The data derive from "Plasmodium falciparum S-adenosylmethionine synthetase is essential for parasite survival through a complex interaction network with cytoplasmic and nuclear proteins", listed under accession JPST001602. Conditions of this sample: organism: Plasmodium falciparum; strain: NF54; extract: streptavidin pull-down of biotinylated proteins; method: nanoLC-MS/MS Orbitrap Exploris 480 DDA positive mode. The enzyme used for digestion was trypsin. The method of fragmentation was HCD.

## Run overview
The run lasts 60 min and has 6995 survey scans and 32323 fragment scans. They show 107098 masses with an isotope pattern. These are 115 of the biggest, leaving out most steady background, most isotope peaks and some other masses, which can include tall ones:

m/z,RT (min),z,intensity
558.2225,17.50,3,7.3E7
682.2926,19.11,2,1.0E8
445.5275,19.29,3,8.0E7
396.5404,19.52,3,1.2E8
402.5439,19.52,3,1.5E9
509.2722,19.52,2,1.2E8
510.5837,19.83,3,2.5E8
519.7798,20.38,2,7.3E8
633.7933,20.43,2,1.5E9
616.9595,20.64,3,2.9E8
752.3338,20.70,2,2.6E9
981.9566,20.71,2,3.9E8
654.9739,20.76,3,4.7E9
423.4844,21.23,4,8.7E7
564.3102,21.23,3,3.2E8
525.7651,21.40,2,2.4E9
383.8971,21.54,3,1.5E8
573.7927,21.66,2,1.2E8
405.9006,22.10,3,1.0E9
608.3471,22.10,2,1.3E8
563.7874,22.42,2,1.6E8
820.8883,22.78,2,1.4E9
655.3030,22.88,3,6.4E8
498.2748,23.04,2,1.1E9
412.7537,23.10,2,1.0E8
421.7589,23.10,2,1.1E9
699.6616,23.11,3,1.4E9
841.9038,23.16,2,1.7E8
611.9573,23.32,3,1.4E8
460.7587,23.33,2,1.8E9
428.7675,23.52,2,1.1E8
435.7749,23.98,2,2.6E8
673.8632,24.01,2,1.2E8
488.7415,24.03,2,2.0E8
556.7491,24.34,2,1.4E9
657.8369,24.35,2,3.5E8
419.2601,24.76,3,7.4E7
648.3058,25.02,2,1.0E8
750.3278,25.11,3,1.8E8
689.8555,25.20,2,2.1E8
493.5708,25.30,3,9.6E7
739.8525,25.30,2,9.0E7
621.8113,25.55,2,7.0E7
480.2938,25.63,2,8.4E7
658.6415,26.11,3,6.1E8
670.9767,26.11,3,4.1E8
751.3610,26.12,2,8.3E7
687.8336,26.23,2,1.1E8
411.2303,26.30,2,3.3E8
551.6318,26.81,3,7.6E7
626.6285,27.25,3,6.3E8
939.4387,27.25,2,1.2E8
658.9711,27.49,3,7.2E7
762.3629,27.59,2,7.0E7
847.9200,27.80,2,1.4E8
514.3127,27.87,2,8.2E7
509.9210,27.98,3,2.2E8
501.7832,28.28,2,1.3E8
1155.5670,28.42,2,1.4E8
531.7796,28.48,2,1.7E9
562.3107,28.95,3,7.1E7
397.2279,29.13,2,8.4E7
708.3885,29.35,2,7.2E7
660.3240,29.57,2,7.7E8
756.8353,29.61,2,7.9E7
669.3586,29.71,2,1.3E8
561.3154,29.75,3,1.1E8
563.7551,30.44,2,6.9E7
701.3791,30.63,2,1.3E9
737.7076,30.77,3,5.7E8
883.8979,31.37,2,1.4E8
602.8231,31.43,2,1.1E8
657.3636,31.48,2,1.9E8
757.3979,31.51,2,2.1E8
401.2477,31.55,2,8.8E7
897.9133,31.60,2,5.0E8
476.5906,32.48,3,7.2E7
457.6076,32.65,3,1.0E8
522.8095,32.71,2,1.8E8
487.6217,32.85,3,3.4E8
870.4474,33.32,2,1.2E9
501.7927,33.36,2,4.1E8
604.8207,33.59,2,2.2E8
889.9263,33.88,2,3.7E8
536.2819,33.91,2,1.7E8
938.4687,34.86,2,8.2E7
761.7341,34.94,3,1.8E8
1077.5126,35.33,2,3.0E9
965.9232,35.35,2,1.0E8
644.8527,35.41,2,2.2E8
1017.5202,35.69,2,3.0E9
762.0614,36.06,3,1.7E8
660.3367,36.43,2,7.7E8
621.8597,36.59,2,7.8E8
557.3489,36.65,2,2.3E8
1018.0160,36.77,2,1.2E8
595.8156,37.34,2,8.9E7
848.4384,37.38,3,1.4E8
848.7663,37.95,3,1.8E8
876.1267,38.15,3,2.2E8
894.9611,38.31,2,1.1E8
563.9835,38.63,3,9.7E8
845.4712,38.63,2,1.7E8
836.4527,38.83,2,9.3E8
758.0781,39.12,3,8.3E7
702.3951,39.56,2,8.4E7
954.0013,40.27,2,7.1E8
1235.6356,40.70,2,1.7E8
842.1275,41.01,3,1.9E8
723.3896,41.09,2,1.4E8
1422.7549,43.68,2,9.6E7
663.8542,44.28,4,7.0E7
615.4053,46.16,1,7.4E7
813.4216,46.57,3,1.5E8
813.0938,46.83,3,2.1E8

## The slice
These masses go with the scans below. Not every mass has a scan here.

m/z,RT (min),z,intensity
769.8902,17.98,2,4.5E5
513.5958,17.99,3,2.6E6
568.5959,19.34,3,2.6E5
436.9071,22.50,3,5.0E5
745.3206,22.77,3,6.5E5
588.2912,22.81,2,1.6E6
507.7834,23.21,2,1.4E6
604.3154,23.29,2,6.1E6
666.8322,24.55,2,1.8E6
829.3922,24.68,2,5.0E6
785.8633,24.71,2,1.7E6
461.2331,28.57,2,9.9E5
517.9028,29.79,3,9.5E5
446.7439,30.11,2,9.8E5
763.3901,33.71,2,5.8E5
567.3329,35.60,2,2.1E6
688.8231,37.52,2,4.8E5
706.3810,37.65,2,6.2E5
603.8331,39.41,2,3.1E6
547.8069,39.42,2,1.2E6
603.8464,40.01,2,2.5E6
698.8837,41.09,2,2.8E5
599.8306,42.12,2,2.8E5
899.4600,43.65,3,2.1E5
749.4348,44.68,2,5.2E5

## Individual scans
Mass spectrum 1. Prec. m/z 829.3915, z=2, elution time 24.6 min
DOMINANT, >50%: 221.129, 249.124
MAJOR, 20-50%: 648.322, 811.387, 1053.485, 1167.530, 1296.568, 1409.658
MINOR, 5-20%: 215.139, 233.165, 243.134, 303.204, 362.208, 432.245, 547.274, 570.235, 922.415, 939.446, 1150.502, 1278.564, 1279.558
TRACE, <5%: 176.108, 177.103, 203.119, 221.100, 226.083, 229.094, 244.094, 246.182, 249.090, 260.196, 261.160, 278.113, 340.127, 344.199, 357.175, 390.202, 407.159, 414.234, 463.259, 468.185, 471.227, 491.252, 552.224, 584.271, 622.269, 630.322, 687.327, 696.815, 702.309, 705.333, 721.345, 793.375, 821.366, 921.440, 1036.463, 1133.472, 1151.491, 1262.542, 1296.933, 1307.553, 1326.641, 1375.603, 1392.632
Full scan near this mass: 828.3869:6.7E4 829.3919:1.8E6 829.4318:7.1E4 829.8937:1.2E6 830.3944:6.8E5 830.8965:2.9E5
Putative peptide: TFLENNQYTDEGVK
ID confidence: near certain, 99%
Assigned peaks: 246.182 -> y2 | 303.204 -> y3 | 432.245 -> y4 | 547.274 -> y5 | 648.322 -> y6 | 811.387 -> y7 | 939.446 -> y8 | 1053.485 -> y9 | 1167.530 -> y10 | 584.271 -> y10^2+ | 1296.568 -> y11 | 1409.658 -> y12 | 705.333 -> y12^2+ | 249.124 -> b2 | 362.208 -> b3 | 491.252 -> b4 | 414.234 -> y4-18 | 793.375 -> y7-18 | 921.440 -> y8-18 | 922.415 -> y8-17 | 1036.463 -> y9-17 | 1150.502 -> y10-17 | 1278.564 -> y11-18 | 1279.558 -> y11-17 | 1392.632 -> y12-17 | 696.815 -> y12-17^2+ | 344.199 -> b3-18 | 702.309 -> b6-17 | 221.129 -> a2 | 463.259 -> a4 | 215.139 -> internal-LE-28 | 226.083 -> internal-EN-18 | 229.094 -> internal-NN | 233.165 -> internal-FL-28 | 243.134 -> internal-LE | 244.094 -> internal-EN | 261.160 -> internal-FL | 390.202 -> internal-FLE

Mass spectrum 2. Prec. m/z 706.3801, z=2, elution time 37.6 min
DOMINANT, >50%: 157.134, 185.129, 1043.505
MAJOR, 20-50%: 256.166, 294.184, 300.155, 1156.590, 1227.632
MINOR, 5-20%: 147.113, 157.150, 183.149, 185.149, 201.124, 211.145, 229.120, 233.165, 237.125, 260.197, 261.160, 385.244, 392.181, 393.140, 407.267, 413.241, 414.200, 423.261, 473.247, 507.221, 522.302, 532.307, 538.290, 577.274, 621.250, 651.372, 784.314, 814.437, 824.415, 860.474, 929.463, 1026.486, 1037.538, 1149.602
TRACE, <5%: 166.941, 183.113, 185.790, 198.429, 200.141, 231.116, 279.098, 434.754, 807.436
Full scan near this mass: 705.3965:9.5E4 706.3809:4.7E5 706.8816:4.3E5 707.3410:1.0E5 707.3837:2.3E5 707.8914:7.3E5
Putative peptide: ALAINDYIDYLK
ID confidence: near certain, 99%
Assigned peaks: 147.113 -> y1 | 260.197 -> y2 | 423.261 -> y3 | 538.290 -> y4 | 651.372 -> y5 | 814.437 -> y6 | 929.463 -> y7 | 1043.505 -> y8 | 1156.590 -> y9 | 1227.632 -> y10 | 185.129 -> b2 | 256.166 -> b3 | 1026.486 -> y8-17 | 157.134 -> a2 | 201.124 -> internal-ID-28 | 229.120 -> internal-ID | 279.098 -> internal-DY | 392.181 -> internal-DYI | 393.140 -> internal-NDY | 414.200 -> internal-AIND

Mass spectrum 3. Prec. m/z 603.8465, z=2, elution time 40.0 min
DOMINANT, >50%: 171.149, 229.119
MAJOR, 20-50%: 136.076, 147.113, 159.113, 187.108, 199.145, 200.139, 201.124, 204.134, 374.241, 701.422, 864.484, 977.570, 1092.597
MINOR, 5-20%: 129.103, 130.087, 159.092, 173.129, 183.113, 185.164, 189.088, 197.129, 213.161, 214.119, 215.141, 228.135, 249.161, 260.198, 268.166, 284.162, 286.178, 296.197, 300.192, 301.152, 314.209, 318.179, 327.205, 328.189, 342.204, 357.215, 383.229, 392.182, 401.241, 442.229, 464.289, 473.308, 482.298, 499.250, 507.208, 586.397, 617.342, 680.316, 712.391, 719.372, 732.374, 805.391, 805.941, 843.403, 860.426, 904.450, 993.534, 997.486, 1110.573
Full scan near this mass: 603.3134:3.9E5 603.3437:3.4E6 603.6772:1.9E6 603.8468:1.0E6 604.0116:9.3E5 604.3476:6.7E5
Putative peptide: IDLYDLVNIK at M+1
ID confidence: near certain, 99%
Assigned peaks: 147.113 -> y1 | 260.198 -> y2 | 374.241 -> y3 | 473.308 -> y4 | 586.397 -> y5 | 701.422 -> y6 | 864.484 -> y7 | 977.570 -> y8 | 1092.597 -> y9 | 229.119 -> b2 | 342.204 -> b3 | 129.103 -> y1-18 | 130.087 -> y1-17 | 357.215 -> y3-17 | 201.124 -> a2 | 314.209 -> a3 | 327.205 -> internal-LVN | 328.189 -> internal-DLV | 392.182 -> internal-DLY | 442.229 -> internal-DLVN | 507.208 -> internal-DLYD | 136.076 -> imm. Y

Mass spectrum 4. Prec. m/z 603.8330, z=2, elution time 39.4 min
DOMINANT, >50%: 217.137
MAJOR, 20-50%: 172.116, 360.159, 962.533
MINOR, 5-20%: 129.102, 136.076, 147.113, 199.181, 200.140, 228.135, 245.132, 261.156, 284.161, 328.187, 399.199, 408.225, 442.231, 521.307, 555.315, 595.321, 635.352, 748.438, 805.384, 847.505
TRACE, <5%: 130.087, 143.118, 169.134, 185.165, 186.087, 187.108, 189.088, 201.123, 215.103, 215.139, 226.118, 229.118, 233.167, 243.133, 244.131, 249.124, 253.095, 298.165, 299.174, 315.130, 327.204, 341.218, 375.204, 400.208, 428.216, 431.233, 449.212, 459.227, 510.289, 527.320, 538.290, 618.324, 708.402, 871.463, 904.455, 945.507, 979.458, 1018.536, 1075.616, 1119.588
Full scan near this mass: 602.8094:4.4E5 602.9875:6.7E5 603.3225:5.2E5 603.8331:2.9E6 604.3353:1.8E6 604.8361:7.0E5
Putative peptide: MIDVINIFNK
ID confidence: near certain, 99%
Assigned peaks: 147.113 -> y1 | 261.156 -> y2 | 408.225 -> y3 | 521.307 -> y4 | 635.352 -> y5 | 748.438 -> y6 | 847.505 -> y7 | 962.533 -> y8 | 1075.616 -> y9 | 245.132 -> b2 | 360.159 -> b3 | 459.227 -> b4 | 129.102 -> y1-18 | 130.087 -> y1-17 | 244.131 -> y2-17 | 618.324 -> y5-17 | 945.507 -> y8-17 | 217.137 -> a2 | 431.233 -> a4 | 595.321 -> prec-17^2+ | 187.108 -> internal-DV-28 | 200.140 -> internal-IN-28 | 201.123 -> internal-ID-28 | 215.103 -> internal-DV | 228.135 -> internal-IN | 229.118 -> internal-ID | 327.204 -> internal-VIN | 328.187 -> internal-IDV | 341.218 -> internal-INI | 375.204 -> internal-NIF | 442.231 -> internal-DVIN
Likely interfering peptide: IENALFTFYLPVHDK, 3+, precursor 602.99. Ions: 243.133 -> b2 | 399.199 -> y3 | 428.216 -> b4 | 708.402 -> y6 | 871.463 -> y7 | 1018.536 -> y8 | 1119.588 -> y9

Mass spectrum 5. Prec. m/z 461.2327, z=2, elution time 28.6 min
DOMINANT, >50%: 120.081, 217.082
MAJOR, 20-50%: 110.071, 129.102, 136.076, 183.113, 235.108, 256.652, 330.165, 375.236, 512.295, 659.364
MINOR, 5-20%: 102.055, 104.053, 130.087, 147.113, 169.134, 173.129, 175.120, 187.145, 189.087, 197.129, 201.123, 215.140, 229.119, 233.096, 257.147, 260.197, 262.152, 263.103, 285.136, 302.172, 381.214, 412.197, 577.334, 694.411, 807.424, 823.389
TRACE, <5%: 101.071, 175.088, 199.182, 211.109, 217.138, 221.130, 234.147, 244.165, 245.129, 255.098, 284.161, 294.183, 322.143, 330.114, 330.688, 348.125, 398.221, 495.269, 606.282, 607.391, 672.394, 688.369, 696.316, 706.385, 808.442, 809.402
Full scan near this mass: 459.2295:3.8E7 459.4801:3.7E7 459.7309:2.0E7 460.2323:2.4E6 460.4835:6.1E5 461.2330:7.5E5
Putative peptide: DFFHLSR
ID confidence: near certain, 99%
Assigned peaks: 175.120 -> y1 | 262.152 -> y2 | 375.236 -> y3 | 512.295 -> y4 | 256.652 -> y4^2+ | 659.364 -> y5 | 263.103 -> b2 | 495.269 -> y4-17 | 235.108 -> a2 | 398.221 -> internal-FHL | 110.071 -> imm. H | 120.081 -> imm. F

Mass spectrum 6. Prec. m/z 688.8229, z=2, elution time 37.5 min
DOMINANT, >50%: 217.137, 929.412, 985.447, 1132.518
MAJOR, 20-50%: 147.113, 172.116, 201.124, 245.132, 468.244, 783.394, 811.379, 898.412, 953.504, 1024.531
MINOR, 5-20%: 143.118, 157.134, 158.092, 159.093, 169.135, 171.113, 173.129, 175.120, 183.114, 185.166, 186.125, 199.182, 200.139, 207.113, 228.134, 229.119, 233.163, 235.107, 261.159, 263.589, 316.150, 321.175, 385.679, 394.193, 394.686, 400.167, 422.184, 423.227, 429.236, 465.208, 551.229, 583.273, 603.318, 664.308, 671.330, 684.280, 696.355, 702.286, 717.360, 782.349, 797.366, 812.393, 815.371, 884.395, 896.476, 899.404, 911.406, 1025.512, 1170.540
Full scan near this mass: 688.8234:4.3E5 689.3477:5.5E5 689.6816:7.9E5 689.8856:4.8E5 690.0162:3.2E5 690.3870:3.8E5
Putative peptide: MLFSSFLESC[Carbamidomethyl]R
ID confidence: near certain, 99%
Assigned peaks: 175.120 -> y1 | 422.184 -> y3 | 551.229 -> y4 | 664.308 -> y5 | 811.379 -> y6 | 898.412 -> y7 | 985.447 -> y8 | 1132.518 -> y9 | 245.132 -> b2 | 158.092 -> y1-17 | 217.137 -> a2
Likely interfering peptide: FDHTNSLNIAGLSLDFSSK, 3+, precursor 689.35. Ions: 147.113 -> y1 | 400.167 -> b3 | 583.273 -> y5 | 702.286 -> b6 | 783.394 -> y7 | 815.371 -> b7 | 896.476 -> y8 | 929.412 -> b8 | 953.504 -> y9 | 1024.531 -> y10

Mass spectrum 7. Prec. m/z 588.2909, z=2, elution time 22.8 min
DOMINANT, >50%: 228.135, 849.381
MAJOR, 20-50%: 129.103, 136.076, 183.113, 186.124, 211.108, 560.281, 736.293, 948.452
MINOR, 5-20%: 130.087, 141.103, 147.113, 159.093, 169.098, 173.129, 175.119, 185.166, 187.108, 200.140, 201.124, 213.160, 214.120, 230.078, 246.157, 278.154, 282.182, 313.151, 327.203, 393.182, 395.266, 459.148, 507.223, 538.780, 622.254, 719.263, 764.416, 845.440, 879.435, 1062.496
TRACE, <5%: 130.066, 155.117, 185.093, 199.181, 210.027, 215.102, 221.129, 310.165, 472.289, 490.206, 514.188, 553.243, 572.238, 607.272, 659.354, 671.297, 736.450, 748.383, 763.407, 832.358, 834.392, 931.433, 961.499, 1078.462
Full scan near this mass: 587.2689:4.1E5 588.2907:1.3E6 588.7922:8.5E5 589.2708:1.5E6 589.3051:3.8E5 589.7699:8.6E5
Putative peptide: LNVINDNDMK
ID confidence: near certain, 99%
Assigned peaks: 147.113 -> y1 | 278.154 -> y2 | 393.182 -> y3 | 507.223 -> y4 | 622.254 -> y5 | 736.293 -> y6 | 849.381 -> y7 | 948.452 -> y8 | 1062.496 -> y9 | 228.135 -> b2 | 327.203 -> b3 | 129.103 -> y1-18 | 130.087 -> y1-17 | 719.263 -> y6-17 | 832.358 -> y7-17 | 931.433 -> y8-17 | 211.108 -> b2-17 | 200.140 -> a2 | 185.166 -> internal-VI-28 | 186.124 -> internal-NV-28 | 213.160 -> internal-VI | 214.120 -> internal-NV | 230.078 -> internal-ND | 459.148 -> internal-NDND

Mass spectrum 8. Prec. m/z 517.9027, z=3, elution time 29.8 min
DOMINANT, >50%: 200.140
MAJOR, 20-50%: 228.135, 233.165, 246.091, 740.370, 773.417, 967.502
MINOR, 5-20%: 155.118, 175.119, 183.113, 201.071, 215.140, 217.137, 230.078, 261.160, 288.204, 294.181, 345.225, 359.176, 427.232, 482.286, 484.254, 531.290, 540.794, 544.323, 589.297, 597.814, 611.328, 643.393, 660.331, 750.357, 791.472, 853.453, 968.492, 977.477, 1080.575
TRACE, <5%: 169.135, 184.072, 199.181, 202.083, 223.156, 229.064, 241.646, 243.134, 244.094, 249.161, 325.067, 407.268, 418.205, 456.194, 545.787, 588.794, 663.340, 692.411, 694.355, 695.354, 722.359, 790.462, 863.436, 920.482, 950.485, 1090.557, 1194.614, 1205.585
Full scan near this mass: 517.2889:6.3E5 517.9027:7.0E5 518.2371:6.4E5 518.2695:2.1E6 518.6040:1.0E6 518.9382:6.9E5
Putative peptide: NDEC[Carbamidomethyl]NEFVHIFK
ID confidence: very likely, 90%
Assigned peaks: 294.181 -> y2 | 407.268 -> y3 | 544.323 -> y4 | 643.393 -> y5 | 790.462 -> y6 | 230.078 -> b2 | 202.083 -> a2
Likely interfering peptide: NLMNLNIEEHGLR, 3+, precursor 518.27. Ions: 175.119 -> y1 | 228.135 -> b2 | 288.204 -> y2 | 345.225 -> y3 | 359.176 -> b3 | 482.286 -> y4 | 611.328 -> y5 | 740.370 -> y6 | 853.453 -> y7 | 967.502 -> y8 | 1080.575 -> y9

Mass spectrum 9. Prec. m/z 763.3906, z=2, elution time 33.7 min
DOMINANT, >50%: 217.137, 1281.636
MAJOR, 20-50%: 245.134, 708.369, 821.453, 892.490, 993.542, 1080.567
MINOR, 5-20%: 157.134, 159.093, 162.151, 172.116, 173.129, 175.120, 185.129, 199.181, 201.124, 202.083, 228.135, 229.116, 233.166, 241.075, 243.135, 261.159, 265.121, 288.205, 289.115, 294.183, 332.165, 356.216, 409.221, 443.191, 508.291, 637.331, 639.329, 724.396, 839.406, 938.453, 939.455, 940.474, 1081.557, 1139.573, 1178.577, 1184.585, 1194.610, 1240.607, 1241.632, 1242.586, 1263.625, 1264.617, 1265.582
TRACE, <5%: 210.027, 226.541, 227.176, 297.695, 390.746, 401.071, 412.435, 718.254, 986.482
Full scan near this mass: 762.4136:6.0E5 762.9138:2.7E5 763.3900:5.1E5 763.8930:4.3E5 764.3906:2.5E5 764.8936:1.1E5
Putative peptide: MISNSTAIAEVFSR
ID confidence: near certain, 99%
Assigned peaks: 175.120 -> y1 | 409.221 -> y3 | 508.291 -> y4 | 637.331 -> y5 | 708.369 -> y6 | 821.453 -> y7 | 892.490 -> y8 | 993.542 -> y9 | 1080.567 -> y10 | 1194.610 -> y11 | 1281.636 -> y12 | 245.134 -> b2 | 332.165 -> b3 | 1264.617 -> b12 | 1263.625 -> y12-18 | 217.137 -> a2 | 157.134 -> internal-AI-28 | 173.129 -> internal-IS-28 | 185.129 -> internal-AI | 201.124 -> internal-IS | 202.083 -> internal-SN | 289.115 -> internal-SNS

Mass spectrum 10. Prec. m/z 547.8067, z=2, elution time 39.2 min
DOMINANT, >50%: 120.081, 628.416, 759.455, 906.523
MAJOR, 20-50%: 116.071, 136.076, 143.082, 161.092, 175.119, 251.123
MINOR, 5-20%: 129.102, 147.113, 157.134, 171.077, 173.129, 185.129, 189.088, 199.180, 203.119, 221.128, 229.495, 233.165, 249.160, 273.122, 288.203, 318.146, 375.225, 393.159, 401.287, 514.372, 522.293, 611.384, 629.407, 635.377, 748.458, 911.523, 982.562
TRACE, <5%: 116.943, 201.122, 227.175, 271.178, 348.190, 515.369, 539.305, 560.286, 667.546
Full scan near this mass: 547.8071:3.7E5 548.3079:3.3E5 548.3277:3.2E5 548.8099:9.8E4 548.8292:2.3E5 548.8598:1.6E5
Putative peptide: STFMNLLLR
ID confidence: near certain, 99%
Assigned peaks: 175.119 -> y1 | 288.203 -> y2 | 401.287 -> y3 | 514.372 -> y4 | 628.416 -> y5 | 759.455 -> y6 | 906.523 -> y7 | 189.088 -> b2 | 271.178 -> y2-17 | 611.384 -> y5-17 | 171.077 -> b2-18 | 318.146 -> b3-18 | 161.092 -> a2 | 199.180 -> internal-LL-28 | 227.175 -> internal-LL | 393.159 -> internal-FMN | 120.081 -> imm. F
Likely interfering peptide: IAYLIFLDK, 2+, precursor 548.33. Ions: 147.113 -> y1 | 185.129 -> b2 | 348.190 -> b3 | 375.225 -> y3 | 522.293 -> y4 | 635.377 -> y5 | 748.458 -> y6 | 911.523 -> y7 | 982.562 -> y8

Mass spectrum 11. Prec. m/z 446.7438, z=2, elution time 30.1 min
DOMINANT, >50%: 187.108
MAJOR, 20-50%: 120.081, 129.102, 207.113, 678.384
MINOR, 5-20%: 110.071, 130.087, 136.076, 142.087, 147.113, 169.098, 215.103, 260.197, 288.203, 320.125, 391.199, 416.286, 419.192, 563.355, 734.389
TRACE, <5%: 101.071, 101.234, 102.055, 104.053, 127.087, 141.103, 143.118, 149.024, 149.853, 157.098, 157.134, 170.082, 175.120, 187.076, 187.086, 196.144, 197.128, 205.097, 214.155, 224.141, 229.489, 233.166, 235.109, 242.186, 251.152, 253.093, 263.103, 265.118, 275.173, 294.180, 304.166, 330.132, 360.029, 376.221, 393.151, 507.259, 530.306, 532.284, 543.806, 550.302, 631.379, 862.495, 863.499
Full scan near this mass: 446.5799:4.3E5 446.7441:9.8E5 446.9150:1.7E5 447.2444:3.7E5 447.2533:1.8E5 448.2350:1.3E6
Putative peptide: DVDFGVLK
ID confidence: near certain, 99%
Assigned peaks: 147.113 -> y1 | 260.197 -> y2 | 416.286 -> y4 | 563.355 -> y5 | 678.384 -> y6 | 215.103 -> b2 | 330.132 -> b3 | 129.102 -> y1-18 | 130.087 -> y1-17 | 242.186 -> y2-18 | 187.108 -> a2 | 157.098 -> internal-GV | 205.097 -> internal-FG | 235.109 -> internal-DF-28 | 263.103 -> internal-DF | 304.166 -> internal-FGV | 320.125 -> internal-DFG | 419.192 -> internal-VDFG | 120.081 -> imm. F

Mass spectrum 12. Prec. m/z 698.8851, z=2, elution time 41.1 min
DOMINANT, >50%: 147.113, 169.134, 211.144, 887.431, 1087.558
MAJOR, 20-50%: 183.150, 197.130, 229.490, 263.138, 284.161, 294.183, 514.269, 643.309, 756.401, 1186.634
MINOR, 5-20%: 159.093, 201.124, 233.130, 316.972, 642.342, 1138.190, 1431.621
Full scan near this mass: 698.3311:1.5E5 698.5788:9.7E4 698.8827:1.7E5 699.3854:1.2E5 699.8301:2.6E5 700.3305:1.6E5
Putative peptide: LPVSIMIEGYFK
ID confidence: near certain, 99%
Assigned peaks: 147.113 -> y1 | 294.183 -> y2 | 514.269 -> y4 | 643.309 -> y5 | 756.401 -> y6 | 887.431 -> y7 | 1087.558 -> y9 | 1186.634 -> y10 | 642.342 -> y11^2+ | 211.144 -> b2 | 183.150 -> a2 | 169.134 -> internal-PV-28 | 197.130 -> internal-PV | 201.124 -> internal-SI | 284.161 -> internal-PVS

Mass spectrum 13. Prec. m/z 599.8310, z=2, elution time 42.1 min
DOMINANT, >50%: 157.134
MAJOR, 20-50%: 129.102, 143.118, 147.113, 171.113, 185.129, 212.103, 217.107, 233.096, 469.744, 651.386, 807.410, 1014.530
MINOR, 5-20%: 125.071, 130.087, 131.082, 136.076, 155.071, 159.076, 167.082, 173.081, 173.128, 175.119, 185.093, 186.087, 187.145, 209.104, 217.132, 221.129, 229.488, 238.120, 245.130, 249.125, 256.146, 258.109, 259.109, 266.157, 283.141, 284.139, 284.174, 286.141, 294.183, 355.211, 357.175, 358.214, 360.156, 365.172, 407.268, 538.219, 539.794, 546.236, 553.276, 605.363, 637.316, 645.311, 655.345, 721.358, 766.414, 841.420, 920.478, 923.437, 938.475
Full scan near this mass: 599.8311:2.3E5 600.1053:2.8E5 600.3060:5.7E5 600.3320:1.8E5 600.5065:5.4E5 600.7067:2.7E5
Putative peptide: AITFDPFLFK
ID confidence: near certain, 99%
Assigned peaks: 147.113 -> y1 | 294.183 -> y2 | 407.268 -> y3 | 651.386 -> y5 | 766.414 -> y6 | 1014.530 -> y8 | 185.129 -> b2 | 129.102 -> y1-18 | 130.087 -> y1-17 | 157.134 -> a2 | 358.214 -> internal-PFL | 360.156 -> internal-FDP
Likely interfering peptide: VADALTNAVAHVDDMPNALSALSDLHAHK, 5+, precursor 600.11. Ions: 171.113 -> b2 | 284.174 -> y2 | 286.141 -> b3 | 355.211 -> y3 | 357.175 -> b4 | 807.410 -> y7

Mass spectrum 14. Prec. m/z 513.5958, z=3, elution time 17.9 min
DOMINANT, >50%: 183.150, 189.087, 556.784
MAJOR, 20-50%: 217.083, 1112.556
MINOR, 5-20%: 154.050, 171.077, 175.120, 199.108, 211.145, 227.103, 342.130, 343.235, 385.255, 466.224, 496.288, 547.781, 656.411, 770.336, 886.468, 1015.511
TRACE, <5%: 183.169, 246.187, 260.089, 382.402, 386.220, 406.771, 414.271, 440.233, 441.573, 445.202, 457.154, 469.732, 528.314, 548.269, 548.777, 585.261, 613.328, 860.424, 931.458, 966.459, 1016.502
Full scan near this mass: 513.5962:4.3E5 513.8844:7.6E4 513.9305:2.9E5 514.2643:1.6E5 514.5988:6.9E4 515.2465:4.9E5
Putative peptide: SEPIPEDDKNAPVK
ID confidence: near certain, 99%
Assigned peaks: 343.235 -> y3 | 414.271 -> y4 | 528.314 -> y5 | 656.411 -> y6 | 386.220 -> y7^2+ | 886.468 -> y8 | 1015.511 -> y9 | 1112.556 -> y10 | 556.784 -> y10^2+ | 613.328 -> y11^2+ | 441.573 -> y12^3+ | 217.083 -> b2 | 547.781 -> y10-18^2+ | 548.269 -> y10-17^2+ | 189.087 -> a2 | 183.150 -> internal-PI-28 | 199.108 -> internal-EP-28 | 211.145 -> internal-PI | 227.103 -> internal-EP | 342.130 -> internal-PED

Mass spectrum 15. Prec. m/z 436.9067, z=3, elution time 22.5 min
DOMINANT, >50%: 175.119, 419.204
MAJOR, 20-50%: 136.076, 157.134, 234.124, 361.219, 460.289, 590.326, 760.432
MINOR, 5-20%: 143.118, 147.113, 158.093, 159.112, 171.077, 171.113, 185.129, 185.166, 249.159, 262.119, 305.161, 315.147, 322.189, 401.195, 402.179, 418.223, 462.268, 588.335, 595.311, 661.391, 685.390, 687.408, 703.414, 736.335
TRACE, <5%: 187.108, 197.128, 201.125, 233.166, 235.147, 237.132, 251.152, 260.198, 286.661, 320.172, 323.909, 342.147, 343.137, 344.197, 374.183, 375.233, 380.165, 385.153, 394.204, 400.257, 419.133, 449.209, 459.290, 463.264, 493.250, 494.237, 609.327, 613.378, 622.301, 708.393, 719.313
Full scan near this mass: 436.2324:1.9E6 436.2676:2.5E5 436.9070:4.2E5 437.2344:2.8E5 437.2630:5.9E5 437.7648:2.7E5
Putative peptide: NQHLENIVSVR
ID confidence: near certain, 99%
Assigned peaks: 175.119 -> y1 | 361.219 -> y3 | 460.289 -> y4 | 687.408 -> y6 | 380.165 -> b3 | 493.250 -> b4 | 622.301 -> b5 | 736.335 -> b6 | 158.093 -> y1-17 | 344.197 -> y3-17 | 719.313 -> b6-17 | 494.237 -> internal-HLEN

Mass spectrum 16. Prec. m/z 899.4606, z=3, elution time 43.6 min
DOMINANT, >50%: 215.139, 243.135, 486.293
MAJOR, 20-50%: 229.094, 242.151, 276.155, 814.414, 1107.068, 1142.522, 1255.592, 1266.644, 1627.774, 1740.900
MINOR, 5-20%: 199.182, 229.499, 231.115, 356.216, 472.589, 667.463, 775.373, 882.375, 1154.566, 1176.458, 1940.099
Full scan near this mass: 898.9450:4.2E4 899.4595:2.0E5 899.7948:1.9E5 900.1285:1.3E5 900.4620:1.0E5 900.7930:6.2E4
Putative peptide: ELIQMNNLIFDVSDHLDNVPIEK
ID confidence: very likely, 90%
Assigned peaks: 276.155 -> y2 | 486.293 -> y4 | 1266.644 -> y11 | 1627.774 -> y14 | 814.414 -> y14^2+ | 1740.900 -> y15 | 1107.068 -> y19^2+ | 243.135 -> b2 | 356.216 -> b3 | 1154.566 -> b20^2+ | 215.139 -> a2 | 229.094 -> internal-NN | 242.151 -> internal-IQ

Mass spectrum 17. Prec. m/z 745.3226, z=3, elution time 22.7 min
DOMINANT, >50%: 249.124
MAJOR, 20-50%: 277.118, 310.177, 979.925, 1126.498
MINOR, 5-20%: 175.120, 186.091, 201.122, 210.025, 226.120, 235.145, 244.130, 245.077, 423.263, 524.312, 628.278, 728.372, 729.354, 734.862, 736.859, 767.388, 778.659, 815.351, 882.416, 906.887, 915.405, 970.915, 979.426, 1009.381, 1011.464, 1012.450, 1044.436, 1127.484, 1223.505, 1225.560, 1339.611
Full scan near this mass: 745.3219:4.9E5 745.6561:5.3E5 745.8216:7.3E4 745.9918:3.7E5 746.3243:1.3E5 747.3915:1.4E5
Putative peptide: FEEDMDKNVDEDNETIYK
ID confidence: near certain, 99%
Assigned peaks: 310.177 -> y2 | 423.263 -> y3 | 524.312 -> y4 | 767.388 -> y6 | 882.416 -> y7 | 1011.464 -> y8 | 1126.498 -> y9 | 1225.560 -> y10 | 1339.611 -> y11 | 979.426 -> y16^2+ | 277.118 -> b2 | 1009.381 -> b8 | 1223.505 -> b10 | 1044.436 -> b17^2+ | 970.915 -> y16-17^2+ | 249.124 -> a2 | 244.130 -> internal-DK | 245.077 -> internal-ED | 979.925 -> y16^2+ isotope

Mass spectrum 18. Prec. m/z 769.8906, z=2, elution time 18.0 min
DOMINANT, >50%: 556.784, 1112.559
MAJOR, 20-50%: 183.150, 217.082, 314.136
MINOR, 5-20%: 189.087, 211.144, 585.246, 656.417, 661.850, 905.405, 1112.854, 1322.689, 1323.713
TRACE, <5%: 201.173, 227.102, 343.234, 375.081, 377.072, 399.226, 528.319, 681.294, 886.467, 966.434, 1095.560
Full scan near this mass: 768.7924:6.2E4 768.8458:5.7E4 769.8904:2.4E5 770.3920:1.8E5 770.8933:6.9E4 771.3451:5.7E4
The same neutral mass as scan 14, in a different charge state and at about the same time. The peaks in common include scan 14's b2, y3, y5, y6, y8, y10 and y10^2+.
Putative peptide: SEPIPEDDKNAPVK
ID confidence: near certain, 99%
Assigned peaks: 343.234 -> y3 | 528.319 -> y5 | 656.417 -> y6 | 886.467 -> y8 | 1112.559 -> y10 | 556.784 -> y10^2+ | 1322.689 -> y12 | 661.850 -> y12^2+ | 217.082 -> b2 | 314.136 -> b3 | 189.087 -> a2 | 183.150 -> internal-PI-28 | 211.144 -> internal-PI | 227.102 -> internal-EP

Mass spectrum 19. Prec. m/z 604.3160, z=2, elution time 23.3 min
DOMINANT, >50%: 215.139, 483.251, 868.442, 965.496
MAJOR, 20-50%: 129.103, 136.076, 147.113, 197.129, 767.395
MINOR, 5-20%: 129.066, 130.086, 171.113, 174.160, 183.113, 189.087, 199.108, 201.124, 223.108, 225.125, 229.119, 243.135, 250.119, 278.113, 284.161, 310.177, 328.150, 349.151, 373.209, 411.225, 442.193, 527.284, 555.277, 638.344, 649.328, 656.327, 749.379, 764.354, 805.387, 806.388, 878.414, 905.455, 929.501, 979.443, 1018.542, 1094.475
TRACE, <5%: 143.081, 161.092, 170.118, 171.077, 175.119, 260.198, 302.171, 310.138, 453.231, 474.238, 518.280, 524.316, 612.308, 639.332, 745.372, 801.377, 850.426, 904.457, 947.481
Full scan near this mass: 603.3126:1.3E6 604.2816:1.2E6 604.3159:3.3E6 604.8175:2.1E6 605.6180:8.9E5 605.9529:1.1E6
Putative peptide: EIPTENITYK
ID confidence: near certain, 99%
Assigned peaks: 147.113 -> y1 | 310.177 -> y2 | 411.225 -> y3 | 767.395 -> y6 | 868.442 -> y7 | 965.496 -> y8 | 483.251 -> y8^2+ | 243.135 -> b2 | 129.103 -> y1-18 | 130.086 -> y1-17 | 749.379 -> y6-18 | 850.426 -> y7-18 | 947.481 -> y8-18 | 225.125 -> b2-18 | 215.139 -> a2 | 171.113 -> internal-PT-28 | 199.108 -> internal-PT | 310.138 -> internal-PTE-18 | 328.150 -> internal-PTE | 442.193 -> internal-PTEN | 555.277 -> internal-PTENI | 656.327 -> internal-PTENIT | 136.076 -> imm. Y
Likely interfering peptide: NYAIGSDIPEK, 2+, precursor 603.80. Ions: 278.113 -> b2 | 349.151 -> b3 | 373.209 -> y3 | 745.372 -> y7 | 929.501 -> y9

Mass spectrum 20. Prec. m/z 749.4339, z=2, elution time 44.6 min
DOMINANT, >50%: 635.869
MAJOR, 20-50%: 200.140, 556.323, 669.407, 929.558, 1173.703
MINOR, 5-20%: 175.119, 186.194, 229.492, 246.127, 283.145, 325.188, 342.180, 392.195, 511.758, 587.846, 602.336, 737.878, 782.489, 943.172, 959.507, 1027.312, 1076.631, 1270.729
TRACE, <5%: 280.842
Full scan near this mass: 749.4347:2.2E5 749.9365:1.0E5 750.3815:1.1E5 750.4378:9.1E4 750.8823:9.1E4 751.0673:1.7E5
Putative peptide: NLPPFFIIPGNIR
ID confidence: near certain, 99%
Assigned peaks: 175.119 -> y1 | 556.323 -> y5 | 669.407 -> y6 | 782.489 -> y7 | 929.558 -> y8 | 1076.631 -> y9 | 1270.729 -> y11 | 635.869 -> y11^2+ | 325.188 -> b3 | 200.140 -> a2 | 342.180 -> internal-PPF | 392.195 -> internal-PFF | 602.336 -> internal-PPFFI

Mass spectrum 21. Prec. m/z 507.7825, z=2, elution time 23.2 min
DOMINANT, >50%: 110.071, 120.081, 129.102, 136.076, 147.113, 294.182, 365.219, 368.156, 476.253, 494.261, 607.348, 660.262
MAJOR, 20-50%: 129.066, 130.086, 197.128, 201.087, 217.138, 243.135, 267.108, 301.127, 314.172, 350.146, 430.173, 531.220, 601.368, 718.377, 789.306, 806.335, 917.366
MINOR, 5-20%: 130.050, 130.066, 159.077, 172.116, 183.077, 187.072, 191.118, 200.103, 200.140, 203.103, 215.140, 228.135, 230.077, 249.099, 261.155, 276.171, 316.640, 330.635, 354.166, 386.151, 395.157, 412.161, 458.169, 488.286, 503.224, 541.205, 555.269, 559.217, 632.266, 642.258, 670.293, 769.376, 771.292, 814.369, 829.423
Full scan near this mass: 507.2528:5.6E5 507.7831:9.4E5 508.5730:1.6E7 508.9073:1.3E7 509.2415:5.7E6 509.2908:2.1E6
Putative peptide: ADNIININK
ID confidence: very likely, 90%
Assigned peaks: 147.113 -> y1 | 261.155 -> y2 | 488.286 -> y4 | 601.368 -> y5 | 187.072 -> b2 | 129.102 -> y1-18 | 130.086 -> y1-17 | 159.077 -> a2
Likely interfering peptide: TEHYEEQIEAFK, 3+, precursor 508.57. Ions: 294.182 -> y2 | 365.219 -> y3 | 368.156 -> b3 | 494.261 -> y4 | 531.220 -> b4 | 607.348 -> y5 | 660.262 -> b5 | 789.306 -> b6 | 917.366 -> b7

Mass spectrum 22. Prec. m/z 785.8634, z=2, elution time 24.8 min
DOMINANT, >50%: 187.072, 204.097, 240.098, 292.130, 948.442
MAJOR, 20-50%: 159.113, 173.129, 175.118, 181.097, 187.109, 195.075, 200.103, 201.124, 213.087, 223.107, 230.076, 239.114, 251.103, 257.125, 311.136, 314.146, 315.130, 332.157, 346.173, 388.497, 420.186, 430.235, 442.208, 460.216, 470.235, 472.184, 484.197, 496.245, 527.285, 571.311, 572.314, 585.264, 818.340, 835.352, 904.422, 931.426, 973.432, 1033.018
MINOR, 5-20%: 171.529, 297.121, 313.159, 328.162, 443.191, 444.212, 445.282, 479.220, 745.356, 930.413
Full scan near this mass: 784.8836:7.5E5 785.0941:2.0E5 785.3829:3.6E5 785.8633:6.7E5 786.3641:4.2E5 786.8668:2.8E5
Putative peptide: YSLDQNNIYQQAN
ID confidence: near certain, 99%
Assigned peaks: 204.097 -> y2 | 332.157 -> y3 | 460.216 -> y4 | 251.103 -> b2 | 479.220 -> b4 | 835.352 -> b7 | 948.442 -> b8 | 187.072 -> y2-17 | 314.146 -> y3-18 | 315.130 -> y3-17 | 442.208 -> y4-18 | 443.191 -> y4-17 | 346.173 -> b3-18 | 818.340 -> b7-17 | 931.426 -> b8-17 | 223.107 -> a2 | 328.162 -> internal-QQA | 420.186 -> internal-YQQ | 444.212 -> internal-SLDQ | 470.235 -> internal-QNNI

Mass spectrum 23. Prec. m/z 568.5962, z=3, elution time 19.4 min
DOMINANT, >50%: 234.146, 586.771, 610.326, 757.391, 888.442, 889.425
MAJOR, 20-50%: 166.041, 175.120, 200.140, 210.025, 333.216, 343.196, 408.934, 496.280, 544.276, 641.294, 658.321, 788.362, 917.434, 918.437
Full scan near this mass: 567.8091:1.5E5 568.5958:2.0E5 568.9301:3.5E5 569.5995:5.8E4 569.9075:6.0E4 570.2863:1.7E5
Putative peptide: KVDSNNEC[Carbamidomethyl]FNYVSK
ID confidence: near certain, 99%
Assigned peaks: 234.146 -> y2 | 333.216 -> y3 | 496.280 -> y4 | 610.326 -> y5 | 757.391 -> y6 | 917.434 -> y7 | 788.362 -> y13^2+ | 343.196 -> b3 | 544.276 -> b5 | 658.321 -> b6 | 641.294 -> b6-17 | 918.437 -> y7 isotope

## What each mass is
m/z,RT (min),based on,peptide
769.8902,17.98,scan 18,SEPIPEDDKNAPVK
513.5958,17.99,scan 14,SEPIPEDDKNAPVK
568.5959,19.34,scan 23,KVDSNNEC[Carbamidomethyl]FNYVSK
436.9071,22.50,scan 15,NQHLENIVSVR
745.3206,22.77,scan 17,FEEDMDKNVDEDNETIYK
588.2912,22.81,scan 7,LNVINDNDMK
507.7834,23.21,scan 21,ADNIININK
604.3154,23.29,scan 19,EIPTENITYK
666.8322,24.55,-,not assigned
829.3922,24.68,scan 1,TFLENNQYTDEGVK
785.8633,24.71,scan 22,YSLDQNNIYQQAN
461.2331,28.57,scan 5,DFFHLSR
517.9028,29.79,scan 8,NDEC[Carbamidomethyl]NEFVHIFK
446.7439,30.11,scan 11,DVDFGVLK
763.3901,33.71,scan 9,MISNSTAIAEVFSR
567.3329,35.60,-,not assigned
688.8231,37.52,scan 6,MLFSSFLESC[Carbamidomethyl]R
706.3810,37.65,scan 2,ALAINDYIDYLK
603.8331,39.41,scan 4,MIDVINIFNK
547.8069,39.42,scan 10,STFMNLLLR
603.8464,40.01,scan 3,IDLYDLVNIK at M+1
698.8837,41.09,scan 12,LPVSIMIEGYFK
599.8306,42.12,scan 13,AITFDPFLFK
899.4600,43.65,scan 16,ELIQMNNLIFDVSDHLDNVPIEK
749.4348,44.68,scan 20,NLPPFFIIPGNIR